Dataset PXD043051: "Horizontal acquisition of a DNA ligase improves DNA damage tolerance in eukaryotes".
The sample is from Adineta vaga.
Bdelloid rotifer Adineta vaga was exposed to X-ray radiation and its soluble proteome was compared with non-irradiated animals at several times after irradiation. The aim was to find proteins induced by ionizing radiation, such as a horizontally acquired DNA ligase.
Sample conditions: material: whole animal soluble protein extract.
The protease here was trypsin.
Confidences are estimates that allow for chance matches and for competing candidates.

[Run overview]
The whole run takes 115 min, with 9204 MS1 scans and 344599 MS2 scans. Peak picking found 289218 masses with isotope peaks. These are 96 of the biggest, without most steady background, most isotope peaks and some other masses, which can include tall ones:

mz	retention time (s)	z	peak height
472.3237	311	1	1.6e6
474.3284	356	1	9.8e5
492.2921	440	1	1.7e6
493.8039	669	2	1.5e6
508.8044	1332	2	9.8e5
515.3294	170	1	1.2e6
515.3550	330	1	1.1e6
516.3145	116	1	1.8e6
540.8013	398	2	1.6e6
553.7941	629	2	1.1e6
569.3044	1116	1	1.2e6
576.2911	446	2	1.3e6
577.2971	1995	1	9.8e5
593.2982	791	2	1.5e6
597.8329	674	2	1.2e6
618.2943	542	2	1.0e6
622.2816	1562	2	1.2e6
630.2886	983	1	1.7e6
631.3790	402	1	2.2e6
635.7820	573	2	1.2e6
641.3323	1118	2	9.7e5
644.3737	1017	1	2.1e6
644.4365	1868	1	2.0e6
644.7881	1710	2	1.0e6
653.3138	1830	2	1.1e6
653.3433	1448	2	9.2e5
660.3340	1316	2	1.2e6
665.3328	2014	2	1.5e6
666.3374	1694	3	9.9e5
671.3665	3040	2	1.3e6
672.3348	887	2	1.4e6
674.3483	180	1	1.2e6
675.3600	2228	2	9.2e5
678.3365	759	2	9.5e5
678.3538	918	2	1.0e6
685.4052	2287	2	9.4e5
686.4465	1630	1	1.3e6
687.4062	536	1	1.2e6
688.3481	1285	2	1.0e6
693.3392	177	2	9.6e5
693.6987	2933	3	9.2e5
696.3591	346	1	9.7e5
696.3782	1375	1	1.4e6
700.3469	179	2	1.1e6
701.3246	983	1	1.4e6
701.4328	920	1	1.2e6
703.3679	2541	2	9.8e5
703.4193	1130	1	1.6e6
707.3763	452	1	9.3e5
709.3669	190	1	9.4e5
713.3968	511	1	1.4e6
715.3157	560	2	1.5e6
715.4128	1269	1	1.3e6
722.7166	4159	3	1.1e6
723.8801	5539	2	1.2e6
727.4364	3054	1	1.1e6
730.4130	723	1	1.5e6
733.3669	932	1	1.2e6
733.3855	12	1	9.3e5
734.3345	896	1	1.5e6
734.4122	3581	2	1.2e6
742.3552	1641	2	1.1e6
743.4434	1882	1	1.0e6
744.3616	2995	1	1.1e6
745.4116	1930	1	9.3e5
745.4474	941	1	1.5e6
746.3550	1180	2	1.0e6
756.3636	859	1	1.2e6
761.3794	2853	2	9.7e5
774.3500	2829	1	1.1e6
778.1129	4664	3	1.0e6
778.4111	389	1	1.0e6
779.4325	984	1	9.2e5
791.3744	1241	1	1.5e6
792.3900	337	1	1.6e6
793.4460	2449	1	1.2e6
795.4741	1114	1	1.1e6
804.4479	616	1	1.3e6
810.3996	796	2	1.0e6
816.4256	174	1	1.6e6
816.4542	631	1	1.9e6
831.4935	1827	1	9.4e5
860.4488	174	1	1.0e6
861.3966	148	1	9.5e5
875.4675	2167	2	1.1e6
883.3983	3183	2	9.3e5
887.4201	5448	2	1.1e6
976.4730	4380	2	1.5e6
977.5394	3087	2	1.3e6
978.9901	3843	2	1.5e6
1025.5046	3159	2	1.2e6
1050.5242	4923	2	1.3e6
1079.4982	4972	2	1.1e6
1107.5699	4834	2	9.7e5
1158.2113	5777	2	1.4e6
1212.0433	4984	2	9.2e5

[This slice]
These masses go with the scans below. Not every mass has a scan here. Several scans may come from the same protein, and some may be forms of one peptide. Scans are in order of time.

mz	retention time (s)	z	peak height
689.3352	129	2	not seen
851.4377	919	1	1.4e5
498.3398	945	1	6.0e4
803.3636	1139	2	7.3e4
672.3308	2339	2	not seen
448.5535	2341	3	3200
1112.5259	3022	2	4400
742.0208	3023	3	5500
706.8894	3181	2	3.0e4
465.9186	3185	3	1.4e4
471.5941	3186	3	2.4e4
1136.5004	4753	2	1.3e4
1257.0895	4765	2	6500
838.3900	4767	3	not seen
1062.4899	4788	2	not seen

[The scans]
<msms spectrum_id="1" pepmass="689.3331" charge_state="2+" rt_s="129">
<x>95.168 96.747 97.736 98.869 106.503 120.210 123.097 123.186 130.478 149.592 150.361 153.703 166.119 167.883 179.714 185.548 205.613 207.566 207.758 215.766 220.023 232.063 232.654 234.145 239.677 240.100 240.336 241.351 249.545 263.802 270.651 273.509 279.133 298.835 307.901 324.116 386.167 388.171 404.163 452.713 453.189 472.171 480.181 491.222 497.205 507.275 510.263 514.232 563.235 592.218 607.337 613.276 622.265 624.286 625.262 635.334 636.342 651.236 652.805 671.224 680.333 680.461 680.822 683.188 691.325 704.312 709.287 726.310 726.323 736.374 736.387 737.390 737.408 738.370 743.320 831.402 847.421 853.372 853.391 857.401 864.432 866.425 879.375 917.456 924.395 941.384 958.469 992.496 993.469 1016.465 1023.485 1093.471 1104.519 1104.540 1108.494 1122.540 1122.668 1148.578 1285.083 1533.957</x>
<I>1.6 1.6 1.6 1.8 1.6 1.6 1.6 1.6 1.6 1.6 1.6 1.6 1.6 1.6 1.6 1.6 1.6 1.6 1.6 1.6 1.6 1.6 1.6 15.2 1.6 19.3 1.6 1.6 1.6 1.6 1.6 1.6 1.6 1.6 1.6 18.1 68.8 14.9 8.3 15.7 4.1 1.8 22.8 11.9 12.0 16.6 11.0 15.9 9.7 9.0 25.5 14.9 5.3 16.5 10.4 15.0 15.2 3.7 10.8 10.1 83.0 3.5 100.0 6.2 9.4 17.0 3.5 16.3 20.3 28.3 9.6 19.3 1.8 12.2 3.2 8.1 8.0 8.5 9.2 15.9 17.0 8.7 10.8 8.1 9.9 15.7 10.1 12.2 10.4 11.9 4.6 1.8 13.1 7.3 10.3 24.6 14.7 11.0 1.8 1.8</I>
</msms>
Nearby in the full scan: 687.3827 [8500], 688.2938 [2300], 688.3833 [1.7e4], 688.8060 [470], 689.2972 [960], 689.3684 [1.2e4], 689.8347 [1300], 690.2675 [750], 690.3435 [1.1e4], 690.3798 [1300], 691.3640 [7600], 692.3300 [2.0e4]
Labelled peaks: none made
Match: not identified

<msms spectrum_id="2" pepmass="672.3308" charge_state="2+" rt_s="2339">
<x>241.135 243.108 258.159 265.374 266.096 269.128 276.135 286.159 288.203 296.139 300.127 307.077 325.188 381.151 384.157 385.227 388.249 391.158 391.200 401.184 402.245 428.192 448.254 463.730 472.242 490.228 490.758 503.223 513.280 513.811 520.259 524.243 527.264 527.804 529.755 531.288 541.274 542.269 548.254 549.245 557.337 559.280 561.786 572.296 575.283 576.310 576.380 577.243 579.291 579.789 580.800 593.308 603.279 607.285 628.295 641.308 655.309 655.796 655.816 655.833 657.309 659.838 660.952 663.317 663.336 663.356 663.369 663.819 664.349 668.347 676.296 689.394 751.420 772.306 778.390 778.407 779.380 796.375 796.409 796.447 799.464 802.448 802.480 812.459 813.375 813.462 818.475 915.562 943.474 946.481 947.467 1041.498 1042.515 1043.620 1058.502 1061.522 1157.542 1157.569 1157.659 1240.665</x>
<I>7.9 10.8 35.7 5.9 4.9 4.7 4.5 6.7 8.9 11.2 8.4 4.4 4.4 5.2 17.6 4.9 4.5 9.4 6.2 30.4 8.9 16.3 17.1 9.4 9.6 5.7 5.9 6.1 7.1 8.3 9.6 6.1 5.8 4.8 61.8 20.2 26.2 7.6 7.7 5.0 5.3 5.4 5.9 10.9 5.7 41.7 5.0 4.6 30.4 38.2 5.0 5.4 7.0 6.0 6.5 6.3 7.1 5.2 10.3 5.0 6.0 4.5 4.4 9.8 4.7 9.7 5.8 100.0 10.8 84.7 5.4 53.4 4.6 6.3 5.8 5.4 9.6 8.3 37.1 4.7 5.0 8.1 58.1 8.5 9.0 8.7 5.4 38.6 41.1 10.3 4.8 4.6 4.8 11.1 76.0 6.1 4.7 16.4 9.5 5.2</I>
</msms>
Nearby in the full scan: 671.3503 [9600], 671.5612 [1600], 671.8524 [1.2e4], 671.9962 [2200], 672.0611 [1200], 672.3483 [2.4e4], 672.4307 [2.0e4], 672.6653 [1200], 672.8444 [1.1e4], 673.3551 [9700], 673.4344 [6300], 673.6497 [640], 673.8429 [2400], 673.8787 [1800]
Labelled peaks:
258.159: a2
276.135: internal FQ
286.159: b2
288.203: y2
381.151: internal HEN
401.184: b3
402.245: y3
463.730: y7-NH3^2
472.242: y7^2
490.228: internal VDFQ
513.280: y4-H2O
520.259: a4
529.755: y8^2
531.288: y4
548.254: b4
579.291: y9^2
579.789: y9^2 13C
663.317: precursor-H2O^2
663.819: precursor-NH3^2
668.347: y5
778.390: y6-H2O
779.380: y6-NH3
796.409: y6
813.375: b6
943.474: y7
1058.502: y8
1157.569: y9
Match: WVDFQHENIR
Estimated probability: 0.99
Not ruled out: nothing close
From: FAD dependent oxidoreductase domain-containing protein (XAT740_LOCUS10624, A0A814D715, Adineta ricciae)

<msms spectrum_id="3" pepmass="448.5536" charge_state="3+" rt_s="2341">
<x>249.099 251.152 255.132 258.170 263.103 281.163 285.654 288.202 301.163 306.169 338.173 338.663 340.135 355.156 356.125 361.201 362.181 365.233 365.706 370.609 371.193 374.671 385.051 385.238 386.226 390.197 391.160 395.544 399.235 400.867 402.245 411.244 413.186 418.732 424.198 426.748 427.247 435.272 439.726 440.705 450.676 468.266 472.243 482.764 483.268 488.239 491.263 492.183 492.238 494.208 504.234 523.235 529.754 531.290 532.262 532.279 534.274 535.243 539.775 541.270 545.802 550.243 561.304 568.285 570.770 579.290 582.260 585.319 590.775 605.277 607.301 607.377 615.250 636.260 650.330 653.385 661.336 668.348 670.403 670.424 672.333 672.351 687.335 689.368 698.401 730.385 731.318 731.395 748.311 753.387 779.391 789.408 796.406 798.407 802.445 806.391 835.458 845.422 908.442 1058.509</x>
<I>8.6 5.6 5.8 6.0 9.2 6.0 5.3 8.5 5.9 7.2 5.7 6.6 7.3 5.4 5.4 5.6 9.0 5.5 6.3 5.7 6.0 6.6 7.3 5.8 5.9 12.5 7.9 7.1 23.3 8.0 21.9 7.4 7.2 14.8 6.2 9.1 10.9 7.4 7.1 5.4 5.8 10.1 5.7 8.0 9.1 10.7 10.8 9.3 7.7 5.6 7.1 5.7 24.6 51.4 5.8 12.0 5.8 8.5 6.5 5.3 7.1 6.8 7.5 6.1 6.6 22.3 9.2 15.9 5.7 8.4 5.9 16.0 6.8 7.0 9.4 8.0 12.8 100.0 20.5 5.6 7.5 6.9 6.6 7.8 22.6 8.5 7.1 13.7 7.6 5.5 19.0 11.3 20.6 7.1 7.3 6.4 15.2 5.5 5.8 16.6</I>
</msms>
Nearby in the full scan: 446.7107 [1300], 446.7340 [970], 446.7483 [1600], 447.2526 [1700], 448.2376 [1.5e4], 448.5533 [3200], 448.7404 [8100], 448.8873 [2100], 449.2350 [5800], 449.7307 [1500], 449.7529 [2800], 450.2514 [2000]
The same neutral mass as scan 2, in a different charge state and at about the same time. Shared peaks include scan 2's y3, y4, y5, y6, y7^2, y8, y8^2 and y9^2.
Labelled peaks:
288.202: y2
390.197: y6-NH3^2
391.160: internal DFQ
402.245: y3
472.243: y7^2
529.754: y8^2
531.290: y4
570.770: y9-NH3^2
579.290: y9^2
650.330: y5-H2O
668.348: y5
672.333: precursor^2
779.391: y6-NH3
796.406: y6
1058.509: y8
Match: WVDFQHENIR
Estimated probability: 0.99
Not ruled out: nothing close
From: FAD dependent oxidoreductase domain-containing protein (XAT740_LOCUS10624, A0A814D715, Adineta ricciae)

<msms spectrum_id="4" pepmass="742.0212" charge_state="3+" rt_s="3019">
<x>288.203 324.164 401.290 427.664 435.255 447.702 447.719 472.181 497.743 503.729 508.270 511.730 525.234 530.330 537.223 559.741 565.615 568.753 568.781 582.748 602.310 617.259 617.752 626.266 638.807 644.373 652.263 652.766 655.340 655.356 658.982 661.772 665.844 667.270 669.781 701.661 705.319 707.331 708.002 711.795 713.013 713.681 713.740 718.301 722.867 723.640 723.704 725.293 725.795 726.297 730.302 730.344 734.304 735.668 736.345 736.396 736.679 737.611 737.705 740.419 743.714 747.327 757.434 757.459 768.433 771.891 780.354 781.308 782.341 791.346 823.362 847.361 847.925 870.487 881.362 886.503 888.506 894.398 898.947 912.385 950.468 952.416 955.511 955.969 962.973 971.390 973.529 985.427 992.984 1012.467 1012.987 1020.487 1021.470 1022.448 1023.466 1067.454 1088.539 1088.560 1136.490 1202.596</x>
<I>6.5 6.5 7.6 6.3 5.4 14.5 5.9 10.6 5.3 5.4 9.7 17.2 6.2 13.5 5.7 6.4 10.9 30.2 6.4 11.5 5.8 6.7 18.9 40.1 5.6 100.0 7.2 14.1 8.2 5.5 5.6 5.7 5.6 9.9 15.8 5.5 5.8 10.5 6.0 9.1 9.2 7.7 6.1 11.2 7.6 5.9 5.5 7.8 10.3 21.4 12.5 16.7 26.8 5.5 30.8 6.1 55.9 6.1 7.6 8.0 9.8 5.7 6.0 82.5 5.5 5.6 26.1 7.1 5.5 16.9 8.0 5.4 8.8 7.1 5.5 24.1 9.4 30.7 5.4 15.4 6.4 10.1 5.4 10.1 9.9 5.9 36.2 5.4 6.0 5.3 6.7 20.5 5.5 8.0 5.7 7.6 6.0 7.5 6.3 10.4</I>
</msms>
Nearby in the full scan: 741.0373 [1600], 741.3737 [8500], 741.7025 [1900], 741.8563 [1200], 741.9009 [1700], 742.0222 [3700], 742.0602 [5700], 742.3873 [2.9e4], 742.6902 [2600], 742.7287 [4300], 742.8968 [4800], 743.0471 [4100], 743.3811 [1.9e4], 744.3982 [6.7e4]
Labelled peaks:
288.203: y2
401.290: y3
447.702: b8^2
472.181: internal NQND
511.730: b9^2
530.330: y4
559.741: b10-H2O^2
568.753: b10^2
617.259: b11-H2O^2
617.752: b11-NH3^2
626.266: b11^2
644.373: y5
667.270: b6
669.781: b12^2
713.013: y18^3
725.293: b13-H2O^2
725.795: b13-NH3^2
734.304: b13^2
736.345: precursor-NH3^3
736.679: precursor-NH3^3 13C
757.459: y6
780.354: b7
782.341: b14-NH3^2
847.925: y14^2
886.503: y7
894.398: b8
912.385: b16^2
955.511: y8-H2O
962.973: y16^2
973.529: y8
1020.487: y17^2
1022.448: b9
1088.560: y9
1136.490: b10
1202.596: y10
Match: SPDTEHLNQNDSEINELIR
Estimated probability: 0.99
Not ruled out: nothing close
From: FAD dependent oxidoreductase domain-containing protein (XAT740_LOCUS10624, A0A814D715, Adineta ricciae)

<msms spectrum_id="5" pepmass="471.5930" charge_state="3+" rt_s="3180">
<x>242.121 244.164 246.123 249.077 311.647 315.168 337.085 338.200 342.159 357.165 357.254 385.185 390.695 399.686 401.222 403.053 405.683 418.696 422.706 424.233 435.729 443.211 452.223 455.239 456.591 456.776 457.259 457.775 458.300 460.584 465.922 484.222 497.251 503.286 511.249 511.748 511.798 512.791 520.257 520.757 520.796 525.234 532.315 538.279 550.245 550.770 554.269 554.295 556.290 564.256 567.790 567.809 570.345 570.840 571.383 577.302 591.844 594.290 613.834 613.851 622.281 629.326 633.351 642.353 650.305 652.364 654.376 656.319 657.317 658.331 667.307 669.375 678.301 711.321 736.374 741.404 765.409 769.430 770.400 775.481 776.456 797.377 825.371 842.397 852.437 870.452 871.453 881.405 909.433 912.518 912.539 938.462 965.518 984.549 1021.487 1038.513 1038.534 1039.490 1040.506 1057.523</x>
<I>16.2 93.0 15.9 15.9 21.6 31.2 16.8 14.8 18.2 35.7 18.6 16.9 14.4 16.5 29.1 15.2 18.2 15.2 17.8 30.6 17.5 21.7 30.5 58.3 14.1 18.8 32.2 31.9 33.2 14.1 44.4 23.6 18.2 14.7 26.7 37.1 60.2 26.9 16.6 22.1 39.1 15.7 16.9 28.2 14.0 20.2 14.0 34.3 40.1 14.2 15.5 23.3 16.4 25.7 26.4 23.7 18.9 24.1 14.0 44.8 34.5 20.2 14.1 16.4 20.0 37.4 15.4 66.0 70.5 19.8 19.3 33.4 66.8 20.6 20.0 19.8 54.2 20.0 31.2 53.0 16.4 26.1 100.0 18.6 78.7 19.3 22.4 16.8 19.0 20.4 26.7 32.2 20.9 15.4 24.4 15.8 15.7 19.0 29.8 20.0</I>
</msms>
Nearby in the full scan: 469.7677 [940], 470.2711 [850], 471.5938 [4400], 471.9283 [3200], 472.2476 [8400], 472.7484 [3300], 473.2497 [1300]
Labelled peaks:
244.164: y2
246.123: a2
315.168: internal SVQ
342.159: internal HGF
357.254: y3
455.239: internal HGFI
456.776: y8^2
458.300: y4
465.922: precursor-NH3^3
484.222: b4-NH3
511.798: y9-H2O^2
520.257: b9-NH3^2
520.796: y9^2
570.345: y10^2
571.383: y5
613.851: y11^2
678.301: b6-NH3
775.481: y7
825.371: b7-NH3
842.397: b7
912.539: y8
938.462: b8-NH3
1038.513: b9-H2O
1039.490: b9-NH3
Match: WSVQHGFITIPK
Estimated probability: 0.99
Not ruled out: nothing close
From: NADP-dependent oxidoreductase domain-containing protein (BJG266_LOCUS31918, A0A815D0F7, Adineta steineri)

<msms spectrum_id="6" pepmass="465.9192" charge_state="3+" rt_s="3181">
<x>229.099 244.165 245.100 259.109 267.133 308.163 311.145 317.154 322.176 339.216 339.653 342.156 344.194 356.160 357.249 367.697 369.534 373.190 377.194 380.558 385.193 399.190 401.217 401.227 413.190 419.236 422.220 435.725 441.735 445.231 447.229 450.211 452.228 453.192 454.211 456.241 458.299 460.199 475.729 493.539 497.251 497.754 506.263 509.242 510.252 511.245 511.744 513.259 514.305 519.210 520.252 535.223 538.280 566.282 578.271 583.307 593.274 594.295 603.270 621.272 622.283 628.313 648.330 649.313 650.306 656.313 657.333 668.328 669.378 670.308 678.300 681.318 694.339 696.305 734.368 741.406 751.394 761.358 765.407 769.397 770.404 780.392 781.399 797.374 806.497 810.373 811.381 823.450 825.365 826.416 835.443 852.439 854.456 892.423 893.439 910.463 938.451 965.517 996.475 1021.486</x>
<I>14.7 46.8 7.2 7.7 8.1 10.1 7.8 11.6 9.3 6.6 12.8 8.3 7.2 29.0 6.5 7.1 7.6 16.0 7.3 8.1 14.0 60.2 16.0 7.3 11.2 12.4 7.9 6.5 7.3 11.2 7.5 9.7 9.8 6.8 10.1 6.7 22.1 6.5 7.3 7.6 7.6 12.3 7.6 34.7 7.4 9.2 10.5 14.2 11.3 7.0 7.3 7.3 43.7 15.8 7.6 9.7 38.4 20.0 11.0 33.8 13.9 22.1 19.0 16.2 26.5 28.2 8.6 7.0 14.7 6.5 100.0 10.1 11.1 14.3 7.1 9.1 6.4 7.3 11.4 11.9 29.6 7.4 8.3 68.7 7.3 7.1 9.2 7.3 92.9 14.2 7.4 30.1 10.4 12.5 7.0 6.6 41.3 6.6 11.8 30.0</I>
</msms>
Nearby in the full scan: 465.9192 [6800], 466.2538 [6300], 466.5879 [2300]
Labelled peaks:
244.165: y2
311.145: b5^2
339.653: b6^2
342.156: internal HGF
357.249: y3
373.190: b3
413.190: b7^2
458.299: y4
511.245: b9-H2O^2
511.744: b9-NH3^2
520.252: b9^2
603.270: b5-H2O
621.272: b5
650.306: a6
678.300: b6
797.374: a7
825.365: b7
910.463: a8
938.451: b8
1021.486: b9-H2O
Match: WSVQ(-17.03)HGFITIPK
Estimated probability: 0.35
Not ruled out: nothing close
From: NADP-dependent oxidoreductase domain-containing protein (BJG266_LOCUS31918, A0A815D0F7, Adineta steineri), if the peptide is right

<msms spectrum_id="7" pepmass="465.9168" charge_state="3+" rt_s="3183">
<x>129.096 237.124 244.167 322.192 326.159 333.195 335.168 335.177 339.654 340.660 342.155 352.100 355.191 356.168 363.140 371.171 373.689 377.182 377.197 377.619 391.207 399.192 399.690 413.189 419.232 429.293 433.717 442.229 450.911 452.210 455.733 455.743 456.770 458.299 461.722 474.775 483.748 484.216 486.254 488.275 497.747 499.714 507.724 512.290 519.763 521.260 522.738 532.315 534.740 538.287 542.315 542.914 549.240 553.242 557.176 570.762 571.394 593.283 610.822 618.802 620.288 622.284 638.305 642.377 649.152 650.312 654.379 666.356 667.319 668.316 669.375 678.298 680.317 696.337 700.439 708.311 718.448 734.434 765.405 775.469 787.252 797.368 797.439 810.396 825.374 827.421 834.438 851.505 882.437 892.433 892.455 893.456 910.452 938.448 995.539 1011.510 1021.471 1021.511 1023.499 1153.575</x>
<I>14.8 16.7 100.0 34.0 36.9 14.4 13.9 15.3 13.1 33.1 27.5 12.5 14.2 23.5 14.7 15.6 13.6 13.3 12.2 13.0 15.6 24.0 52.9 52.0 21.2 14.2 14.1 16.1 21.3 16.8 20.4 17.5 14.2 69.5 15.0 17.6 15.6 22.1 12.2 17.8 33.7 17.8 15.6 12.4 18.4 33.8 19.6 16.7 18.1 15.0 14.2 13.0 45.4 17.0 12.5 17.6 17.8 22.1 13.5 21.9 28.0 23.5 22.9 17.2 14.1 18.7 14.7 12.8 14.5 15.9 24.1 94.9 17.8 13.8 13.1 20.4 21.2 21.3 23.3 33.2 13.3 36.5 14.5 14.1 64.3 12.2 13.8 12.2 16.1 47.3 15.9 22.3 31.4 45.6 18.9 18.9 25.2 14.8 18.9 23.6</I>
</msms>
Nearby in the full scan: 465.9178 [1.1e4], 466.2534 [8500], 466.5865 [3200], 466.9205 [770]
Labelled peaks:
244.167: y2
339.654: b6^2
342.155: internal HGF
413.189: b7^2
419.232: internal GFIT
456.770: y8^2
458.299: y4
484.216: b4
512.290: y9^2
678.298: b6
700.439: y6-H2O
718.448: y6
775.469: y7
825.374: b7
938.448: b8
1021.471: b9-H2O
Match: WSVQ(-17.03)HGFITIPK
Estimated probability: 0.50
Not ruled out: nothing close
From: NADP-dependent oxidoreductase domain-containing protein (BJG266_LOCUS31918, A0A815D0F7, Adineta steineri), if the peptide is right

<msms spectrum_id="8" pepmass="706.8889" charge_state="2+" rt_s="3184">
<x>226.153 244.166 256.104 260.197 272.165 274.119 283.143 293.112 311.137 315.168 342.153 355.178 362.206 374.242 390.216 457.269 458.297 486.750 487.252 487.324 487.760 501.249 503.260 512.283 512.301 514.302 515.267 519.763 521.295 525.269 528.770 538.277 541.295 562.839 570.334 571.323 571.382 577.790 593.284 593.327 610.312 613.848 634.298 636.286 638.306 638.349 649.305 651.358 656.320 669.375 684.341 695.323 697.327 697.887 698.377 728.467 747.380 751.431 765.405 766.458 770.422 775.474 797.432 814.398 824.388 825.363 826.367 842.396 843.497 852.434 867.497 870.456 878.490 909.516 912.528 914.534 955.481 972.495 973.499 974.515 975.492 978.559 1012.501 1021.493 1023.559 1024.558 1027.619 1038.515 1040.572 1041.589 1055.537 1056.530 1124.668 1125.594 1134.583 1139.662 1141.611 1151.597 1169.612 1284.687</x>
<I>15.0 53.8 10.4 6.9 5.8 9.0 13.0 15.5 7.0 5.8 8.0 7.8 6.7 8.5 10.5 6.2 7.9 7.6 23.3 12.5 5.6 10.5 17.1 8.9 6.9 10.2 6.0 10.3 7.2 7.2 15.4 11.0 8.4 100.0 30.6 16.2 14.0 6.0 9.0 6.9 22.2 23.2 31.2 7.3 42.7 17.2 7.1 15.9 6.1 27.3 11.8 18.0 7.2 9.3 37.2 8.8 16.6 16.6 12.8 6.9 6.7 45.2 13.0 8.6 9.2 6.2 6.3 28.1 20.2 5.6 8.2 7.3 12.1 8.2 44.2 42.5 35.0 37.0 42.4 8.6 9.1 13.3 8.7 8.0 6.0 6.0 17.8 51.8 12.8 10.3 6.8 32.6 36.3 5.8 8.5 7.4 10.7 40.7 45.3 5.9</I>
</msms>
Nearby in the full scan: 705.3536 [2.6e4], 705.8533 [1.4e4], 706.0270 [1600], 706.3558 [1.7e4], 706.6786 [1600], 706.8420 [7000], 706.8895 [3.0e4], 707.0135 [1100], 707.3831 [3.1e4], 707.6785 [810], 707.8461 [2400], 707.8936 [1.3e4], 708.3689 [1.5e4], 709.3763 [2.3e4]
Same neutral mass as scan 5, at another charge and at about the same time. Shared peaks include that scan's b7, y2, y4, y5, y7, y8, y10^2 and y11^2.
Labelled peaks:
244.166: y2
274.119: b2
315.168: internal SVQ
355.178: b3-H2O
362.206: internal FIT
458.297: y4
501.249: b4
512.283: y9-NH3^2
519.763: b9-H2O^2
528.770: b9^2
570.334: y10^2
571.382: y5
610.312: a5
613.848: y11^2
638.306: b5
695.323: b6
697.887: precursor-H2O^2
698.377: precursor-NH3^2
775.474: y7
814.398: a7
824.388: b7-H2O
825.363: b7-NH3
826.367: b7-NH3 13C
842.396: b7
912.528: y8
955.481: b8
1023.559: y9-NH3
1024.558: y9-NH3 13C
1038.515: b9-H2O
1056.530: b9
1139.662: y10
1141.611: a10
1151.597: b10-H2O
1169.612: b10
Match: WSVQHGFITIPK
Estimated probability: 0.99
Not ruled out: nothing close
From: NADP-dependent oxidoreductase domain-containing protein (BJG266_LOCUS31918, A0A815D0F7, Adineta steineri)

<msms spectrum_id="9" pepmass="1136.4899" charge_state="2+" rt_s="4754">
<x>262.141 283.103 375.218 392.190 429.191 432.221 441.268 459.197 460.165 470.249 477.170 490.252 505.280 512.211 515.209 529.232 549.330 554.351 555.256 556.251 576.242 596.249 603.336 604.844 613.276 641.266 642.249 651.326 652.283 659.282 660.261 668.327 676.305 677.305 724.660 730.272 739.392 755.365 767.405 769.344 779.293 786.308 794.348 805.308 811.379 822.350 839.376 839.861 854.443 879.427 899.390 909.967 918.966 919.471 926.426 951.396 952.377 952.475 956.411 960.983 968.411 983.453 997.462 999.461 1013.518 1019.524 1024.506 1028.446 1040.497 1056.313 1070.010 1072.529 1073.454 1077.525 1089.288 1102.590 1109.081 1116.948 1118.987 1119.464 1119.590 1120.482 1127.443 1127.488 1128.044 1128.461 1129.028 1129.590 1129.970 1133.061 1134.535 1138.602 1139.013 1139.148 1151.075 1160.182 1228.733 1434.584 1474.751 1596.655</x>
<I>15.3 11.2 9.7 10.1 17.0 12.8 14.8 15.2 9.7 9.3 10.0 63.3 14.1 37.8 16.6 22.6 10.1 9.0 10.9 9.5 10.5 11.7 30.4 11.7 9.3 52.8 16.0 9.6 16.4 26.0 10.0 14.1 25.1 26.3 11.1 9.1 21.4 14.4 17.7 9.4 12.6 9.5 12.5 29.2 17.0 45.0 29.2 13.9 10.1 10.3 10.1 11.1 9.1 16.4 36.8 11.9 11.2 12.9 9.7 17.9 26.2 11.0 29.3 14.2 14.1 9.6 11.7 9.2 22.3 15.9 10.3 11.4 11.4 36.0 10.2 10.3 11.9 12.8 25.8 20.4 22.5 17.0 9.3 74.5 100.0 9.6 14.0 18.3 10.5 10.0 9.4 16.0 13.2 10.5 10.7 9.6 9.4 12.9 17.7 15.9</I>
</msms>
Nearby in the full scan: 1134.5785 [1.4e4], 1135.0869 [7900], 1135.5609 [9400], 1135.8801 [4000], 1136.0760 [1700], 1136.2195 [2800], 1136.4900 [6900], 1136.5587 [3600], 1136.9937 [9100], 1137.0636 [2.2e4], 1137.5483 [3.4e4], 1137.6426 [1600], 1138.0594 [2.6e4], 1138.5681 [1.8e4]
Labelled peaks:
262.141: y2
375.218: y3
490.252: y4
512.211: b5-NH3
529.232: b5
603.336: y5
659.282: b6-NH3
676.305: b6
822.350: b7-NH3
839.376: b7
926.426: y7
951.396: b8-NH3
968.411: b8
997.462: y8
1028.446: y16-NH3^2
1127.488: precursor-H2O^2
1596.655: y12
Match: QANNTFYEFC(+57.02)AC(+57.02)YLDLDK
Estimated probability: 0.99
Not ruled out: nothing close
From: uS12 prolyl 3-hydroxylase (JYZ213_LOCUS31075, A0A818KDC1, Adineta steineri)

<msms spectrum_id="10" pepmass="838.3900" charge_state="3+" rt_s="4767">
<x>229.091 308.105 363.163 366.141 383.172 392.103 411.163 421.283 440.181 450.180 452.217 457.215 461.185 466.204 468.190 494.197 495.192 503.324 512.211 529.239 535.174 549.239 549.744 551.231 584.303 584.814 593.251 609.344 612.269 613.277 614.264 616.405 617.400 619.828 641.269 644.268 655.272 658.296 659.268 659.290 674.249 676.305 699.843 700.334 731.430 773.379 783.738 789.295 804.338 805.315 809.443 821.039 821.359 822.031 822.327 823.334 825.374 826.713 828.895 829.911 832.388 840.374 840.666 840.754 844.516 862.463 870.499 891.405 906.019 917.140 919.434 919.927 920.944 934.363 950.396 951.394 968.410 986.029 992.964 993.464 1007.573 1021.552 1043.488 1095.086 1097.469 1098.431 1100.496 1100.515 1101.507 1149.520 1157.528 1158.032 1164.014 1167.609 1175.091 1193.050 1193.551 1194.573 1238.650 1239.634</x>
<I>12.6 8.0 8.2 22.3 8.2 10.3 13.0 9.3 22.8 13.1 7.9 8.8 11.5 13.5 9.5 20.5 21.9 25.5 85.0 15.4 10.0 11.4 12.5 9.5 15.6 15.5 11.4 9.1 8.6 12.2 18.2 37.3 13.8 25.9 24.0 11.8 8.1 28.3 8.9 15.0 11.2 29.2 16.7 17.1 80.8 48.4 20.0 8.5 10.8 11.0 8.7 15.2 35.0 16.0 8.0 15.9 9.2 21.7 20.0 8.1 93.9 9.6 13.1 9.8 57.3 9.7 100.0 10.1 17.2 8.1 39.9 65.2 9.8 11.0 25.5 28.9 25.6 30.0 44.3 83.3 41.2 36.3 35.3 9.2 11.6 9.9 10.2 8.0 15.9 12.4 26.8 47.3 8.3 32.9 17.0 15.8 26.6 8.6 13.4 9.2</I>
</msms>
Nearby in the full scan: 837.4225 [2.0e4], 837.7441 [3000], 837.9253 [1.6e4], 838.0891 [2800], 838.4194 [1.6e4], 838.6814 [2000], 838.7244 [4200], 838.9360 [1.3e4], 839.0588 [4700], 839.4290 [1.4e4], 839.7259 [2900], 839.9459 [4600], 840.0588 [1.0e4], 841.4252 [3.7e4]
Against scan 9, the neutral mass is about 241.18 Da heavier. Recurring here: scan 9's b5, b6 and b8. Shifted by that mass: scan 9's y2 to 503.324 (y4 here), y3 to 616.405 (y5 here), y4 to 731.430 (y6 here), y5 to 844.516 (y7 here), y7 to 1167.609 (y9 here).
Labelled peaks:
229.091: internal NN
308.105: internal FC(+57.02)
411.163: b4-NH3
440.181: internal FYE
503.324: y4
512.211: b5-NH3
529.239: b5
584.303: y9^2
616.405: y5
619.828: y10^2
658.296: b6-H2O
676.305: b6
699.843: y11^2
731.430: y6
773.379: y12^2
821.359: b7-H2O
828.895: y13-H2O^2
832.388: precursor-H2O^3
844.516: y7
919.434: y14^2
950.396: b8-H2O
951.394: b8-NH3
968.410: b8
992.964: y15^2
993.464: y15^2 13C
1007.573: y8
1043.488: y16^2
1097.469: b9-H2O
1100.515: y17^2
1157.528: y18^2
1158.032: y18^2 13C
1167.609: y9
1193.050: y19^2
1193.551: y19^2 13C
1238.650: y10
Match: QANNTFYEFC(+57.02)AC(+57.02)YLDLDKLK
Estimated probability: 0.99
Not ruled out: nothing close
From: uS12 prolyl 3-hydroxylase (JYZ213_LOCUS31075, A0A818KDC1, Adineta steineri)

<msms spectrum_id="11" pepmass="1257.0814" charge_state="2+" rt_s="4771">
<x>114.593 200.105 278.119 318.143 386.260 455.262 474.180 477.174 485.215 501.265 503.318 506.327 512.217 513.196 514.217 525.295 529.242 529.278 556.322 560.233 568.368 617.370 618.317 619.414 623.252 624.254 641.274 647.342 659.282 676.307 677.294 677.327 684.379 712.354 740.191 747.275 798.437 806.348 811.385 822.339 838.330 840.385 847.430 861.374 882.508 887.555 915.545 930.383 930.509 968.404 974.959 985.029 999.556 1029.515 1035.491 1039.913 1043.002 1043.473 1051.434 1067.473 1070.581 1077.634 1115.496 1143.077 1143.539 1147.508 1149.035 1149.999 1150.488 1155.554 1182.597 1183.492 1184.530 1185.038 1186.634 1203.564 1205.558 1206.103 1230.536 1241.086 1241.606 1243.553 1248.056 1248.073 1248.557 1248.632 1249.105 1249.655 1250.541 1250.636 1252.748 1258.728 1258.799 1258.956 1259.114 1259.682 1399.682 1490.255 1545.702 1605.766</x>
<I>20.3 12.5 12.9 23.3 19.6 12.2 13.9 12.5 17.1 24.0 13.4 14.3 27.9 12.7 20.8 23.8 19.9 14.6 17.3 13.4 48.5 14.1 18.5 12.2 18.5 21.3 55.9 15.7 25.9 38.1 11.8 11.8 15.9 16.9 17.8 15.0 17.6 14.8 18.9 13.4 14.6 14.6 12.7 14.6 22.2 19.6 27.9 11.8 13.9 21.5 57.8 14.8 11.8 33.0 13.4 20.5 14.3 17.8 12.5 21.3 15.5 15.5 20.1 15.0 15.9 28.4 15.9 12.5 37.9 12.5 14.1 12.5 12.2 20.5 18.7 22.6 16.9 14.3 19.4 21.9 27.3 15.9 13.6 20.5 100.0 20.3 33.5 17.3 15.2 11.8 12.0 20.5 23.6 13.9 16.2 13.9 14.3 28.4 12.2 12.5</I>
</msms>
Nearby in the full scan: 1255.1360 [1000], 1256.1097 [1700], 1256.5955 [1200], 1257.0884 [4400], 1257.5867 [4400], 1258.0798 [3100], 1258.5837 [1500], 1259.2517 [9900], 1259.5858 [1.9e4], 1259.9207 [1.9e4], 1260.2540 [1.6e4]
Same neutral mass as scan 10, in a different charge state and at about the same time. The peaks in common include scan 10's b5, b6, b8, y4 and y16^2.
Labelled peaks:
200.105: b2
503.318: y4
512.217: b5-NH3
529.242: b5
659.282: b6-NH3
676.307: b6
822.339: b7-NH3
968.404: b8
1043.473: y16^2
1115.496: b9
1149.035: y18-NH3^2
1184.530: y19-NH3^2
1185.038: y19-NH3^2 13C
1248.073: precursor-H2O^2
1248.557: precursor-NH3^2
Match: QANNTFYEFC(+57.02)AC(+57.02)YLDLDKLK
Estimated probability: 0.90
Not ruled out: nothing close
From: uS12 prolyl 3-hydroxylase (JYZ213_LOCUS31075, A0A818KDC1, Adineta steineri)

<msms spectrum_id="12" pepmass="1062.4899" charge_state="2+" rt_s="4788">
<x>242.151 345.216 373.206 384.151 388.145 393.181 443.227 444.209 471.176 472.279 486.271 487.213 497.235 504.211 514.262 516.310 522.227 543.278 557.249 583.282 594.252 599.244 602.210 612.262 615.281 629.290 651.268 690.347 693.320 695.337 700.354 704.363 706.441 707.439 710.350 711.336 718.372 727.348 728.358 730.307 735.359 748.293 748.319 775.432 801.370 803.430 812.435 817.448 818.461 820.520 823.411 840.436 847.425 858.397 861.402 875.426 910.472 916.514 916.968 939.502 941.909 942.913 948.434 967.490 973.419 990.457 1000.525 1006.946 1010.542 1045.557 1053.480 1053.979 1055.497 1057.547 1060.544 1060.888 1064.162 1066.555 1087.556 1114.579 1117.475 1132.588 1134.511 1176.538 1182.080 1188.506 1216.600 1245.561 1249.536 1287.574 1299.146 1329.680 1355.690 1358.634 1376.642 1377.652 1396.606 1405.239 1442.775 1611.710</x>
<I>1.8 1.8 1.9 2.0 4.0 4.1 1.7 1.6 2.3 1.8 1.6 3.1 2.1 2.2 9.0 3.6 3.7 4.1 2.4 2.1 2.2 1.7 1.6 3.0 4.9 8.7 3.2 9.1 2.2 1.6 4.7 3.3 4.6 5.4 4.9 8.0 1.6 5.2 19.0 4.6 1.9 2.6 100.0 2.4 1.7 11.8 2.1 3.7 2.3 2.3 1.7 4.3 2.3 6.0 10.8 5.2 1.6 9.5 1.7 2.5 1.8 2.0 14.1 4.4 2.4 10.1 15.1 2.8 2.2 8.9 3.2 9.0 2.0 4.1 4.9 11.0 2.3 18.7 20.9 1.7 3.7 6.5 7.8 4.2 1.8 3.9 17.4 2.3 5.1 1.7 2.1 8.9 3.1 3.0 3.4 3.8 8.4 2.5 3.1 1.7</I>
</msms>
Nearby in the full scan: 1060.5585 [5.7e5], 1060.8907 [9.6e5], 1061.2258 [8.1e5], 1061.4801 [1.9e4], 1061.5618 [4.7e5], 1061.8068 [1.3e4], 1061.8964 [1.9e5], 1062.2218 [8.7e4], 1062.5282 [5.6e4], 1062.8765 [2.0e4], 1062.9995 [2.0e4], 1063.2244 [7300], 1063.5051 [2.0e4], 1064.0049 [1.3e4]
Labelled peaks:
242.151: b2
388.145: internal SNAD
393.181: y3
443.227: b4
486.271: a5
497.235: b5-NH3
504.211: y4-H2O
514.262: b5
522.227: y4
602.210: internal PEEDM
612.262: b6-NH3
629.290: b6
651.268: y5
710.350: b7-H2O
711.336: b7-NH3
728.358: b7
730.307: y6-H2O
748.319: y6
858.397: b8-NH3
861.402: y7
875.426: b8
941.909: y16^2
948.434: y8
973.419: b9-NH3
990.457: b9
1053.480: precursor-H2O^2
1053.979: precursor-NH3^2
1117.475: y9-NH3
1134.511: y9
1176.538: b10
1245.561: b11-H2O
1249.536: y10
1358.634: b12-H2O
1376.642: b12
1377.652: b12 13C
1396.606: y11
Match: LQSNADVFDWSIPEEDMK
Estimated probability: 0.99
Not ruled out: nothing close
From: NADP-dependent oxidoreductase domain-containing protein (BJG266_LOCUS31918, A0A815D0F7, Adineta steineri)

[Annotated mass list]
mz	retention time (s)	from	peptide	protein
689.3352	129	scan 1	no label	-
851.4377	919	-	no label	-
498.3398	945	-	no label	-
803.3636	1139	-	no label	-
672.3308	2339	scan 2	WVDFQHENIR	FAD dependent oxidoreductase domain-containing protein (A0A814D715)
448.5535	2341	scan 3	WVDFQHENIR	FAD dependent oxidoreductase domain-containing protein (A0A814D715)
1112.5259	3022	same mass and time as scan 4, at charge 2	SPDTEHLNQNDSEINELIR	FAD dependent oxidoreductase domain-containing protein (A0A814D715)
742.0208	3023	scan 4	SPDTEHLNQNDSEINELIR	FAD dependent oxidoreductase domain-containing protein (A0A814D715)
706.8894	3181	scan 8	WSVQHGFITIPK	NADP-dependent oxidoreductase domain-containing protein (A0A815D0F7)
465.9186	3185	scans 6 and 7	WSVQ(-17.03)HGFITIPK (only a guess)	NADP-dependent oxidoreductase domain-containing protein (A0A815D0F7), if the peptide is right
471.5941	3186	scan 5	WSVQHGFITIPK	NADP-dependent oxidoreductase domain-containing protein (A0A815D0F7)
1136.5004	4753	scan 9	QANNTFYEFC(+57.02)AC(+57.02)YLDLDK	uS12 prolyl 3-hydroxylase (A0A818KDC1)
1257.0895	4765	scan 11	QANNTFYEFC(+57.02)AC(+57.02)YLDLDKLK	uS12 prolyl 3-hydroxylase (A0A818KDC1)
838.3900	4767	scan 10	QANNTFYEFC(+57.02)AC(+57.02)YLDLDKLK	uS12 prolyl 3-hydroxylase (A0A818KDC1)
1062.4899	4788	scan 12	LQSNADVFDWSIPEEDMK	NADP-dependent oxidoreductase domain-containing protein (A0A815D0F7)

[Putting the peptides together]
- Scans 2, 3 and 4: 2 peptides of FAD dependent oxidoreductase domain-containing protein (XAT740_LOCUS10624, A0A814D715, Adineta ricciae). These scans cover residues 261-270 and 475-493 of its 609 residues.
- Scans 5, 8 and 12: 2 peptides of NADP-dependent oxidoreductase domain-containing protein (BJG266_LOCUS31918, A0A815D0F7, Adineta steineri). These scans cover residues 224-235 and 242-259 of its 286 residues. Scans 6 and 7 may belong here too.
- Scans 9, 10 and 11: 2 peptides of uS12 prolyl 3-hydroxylase (JYZ213_LOCUS31075, A0A818KDC1, Adineta steineri). These scans cover residues 498-517 of its 519 residues.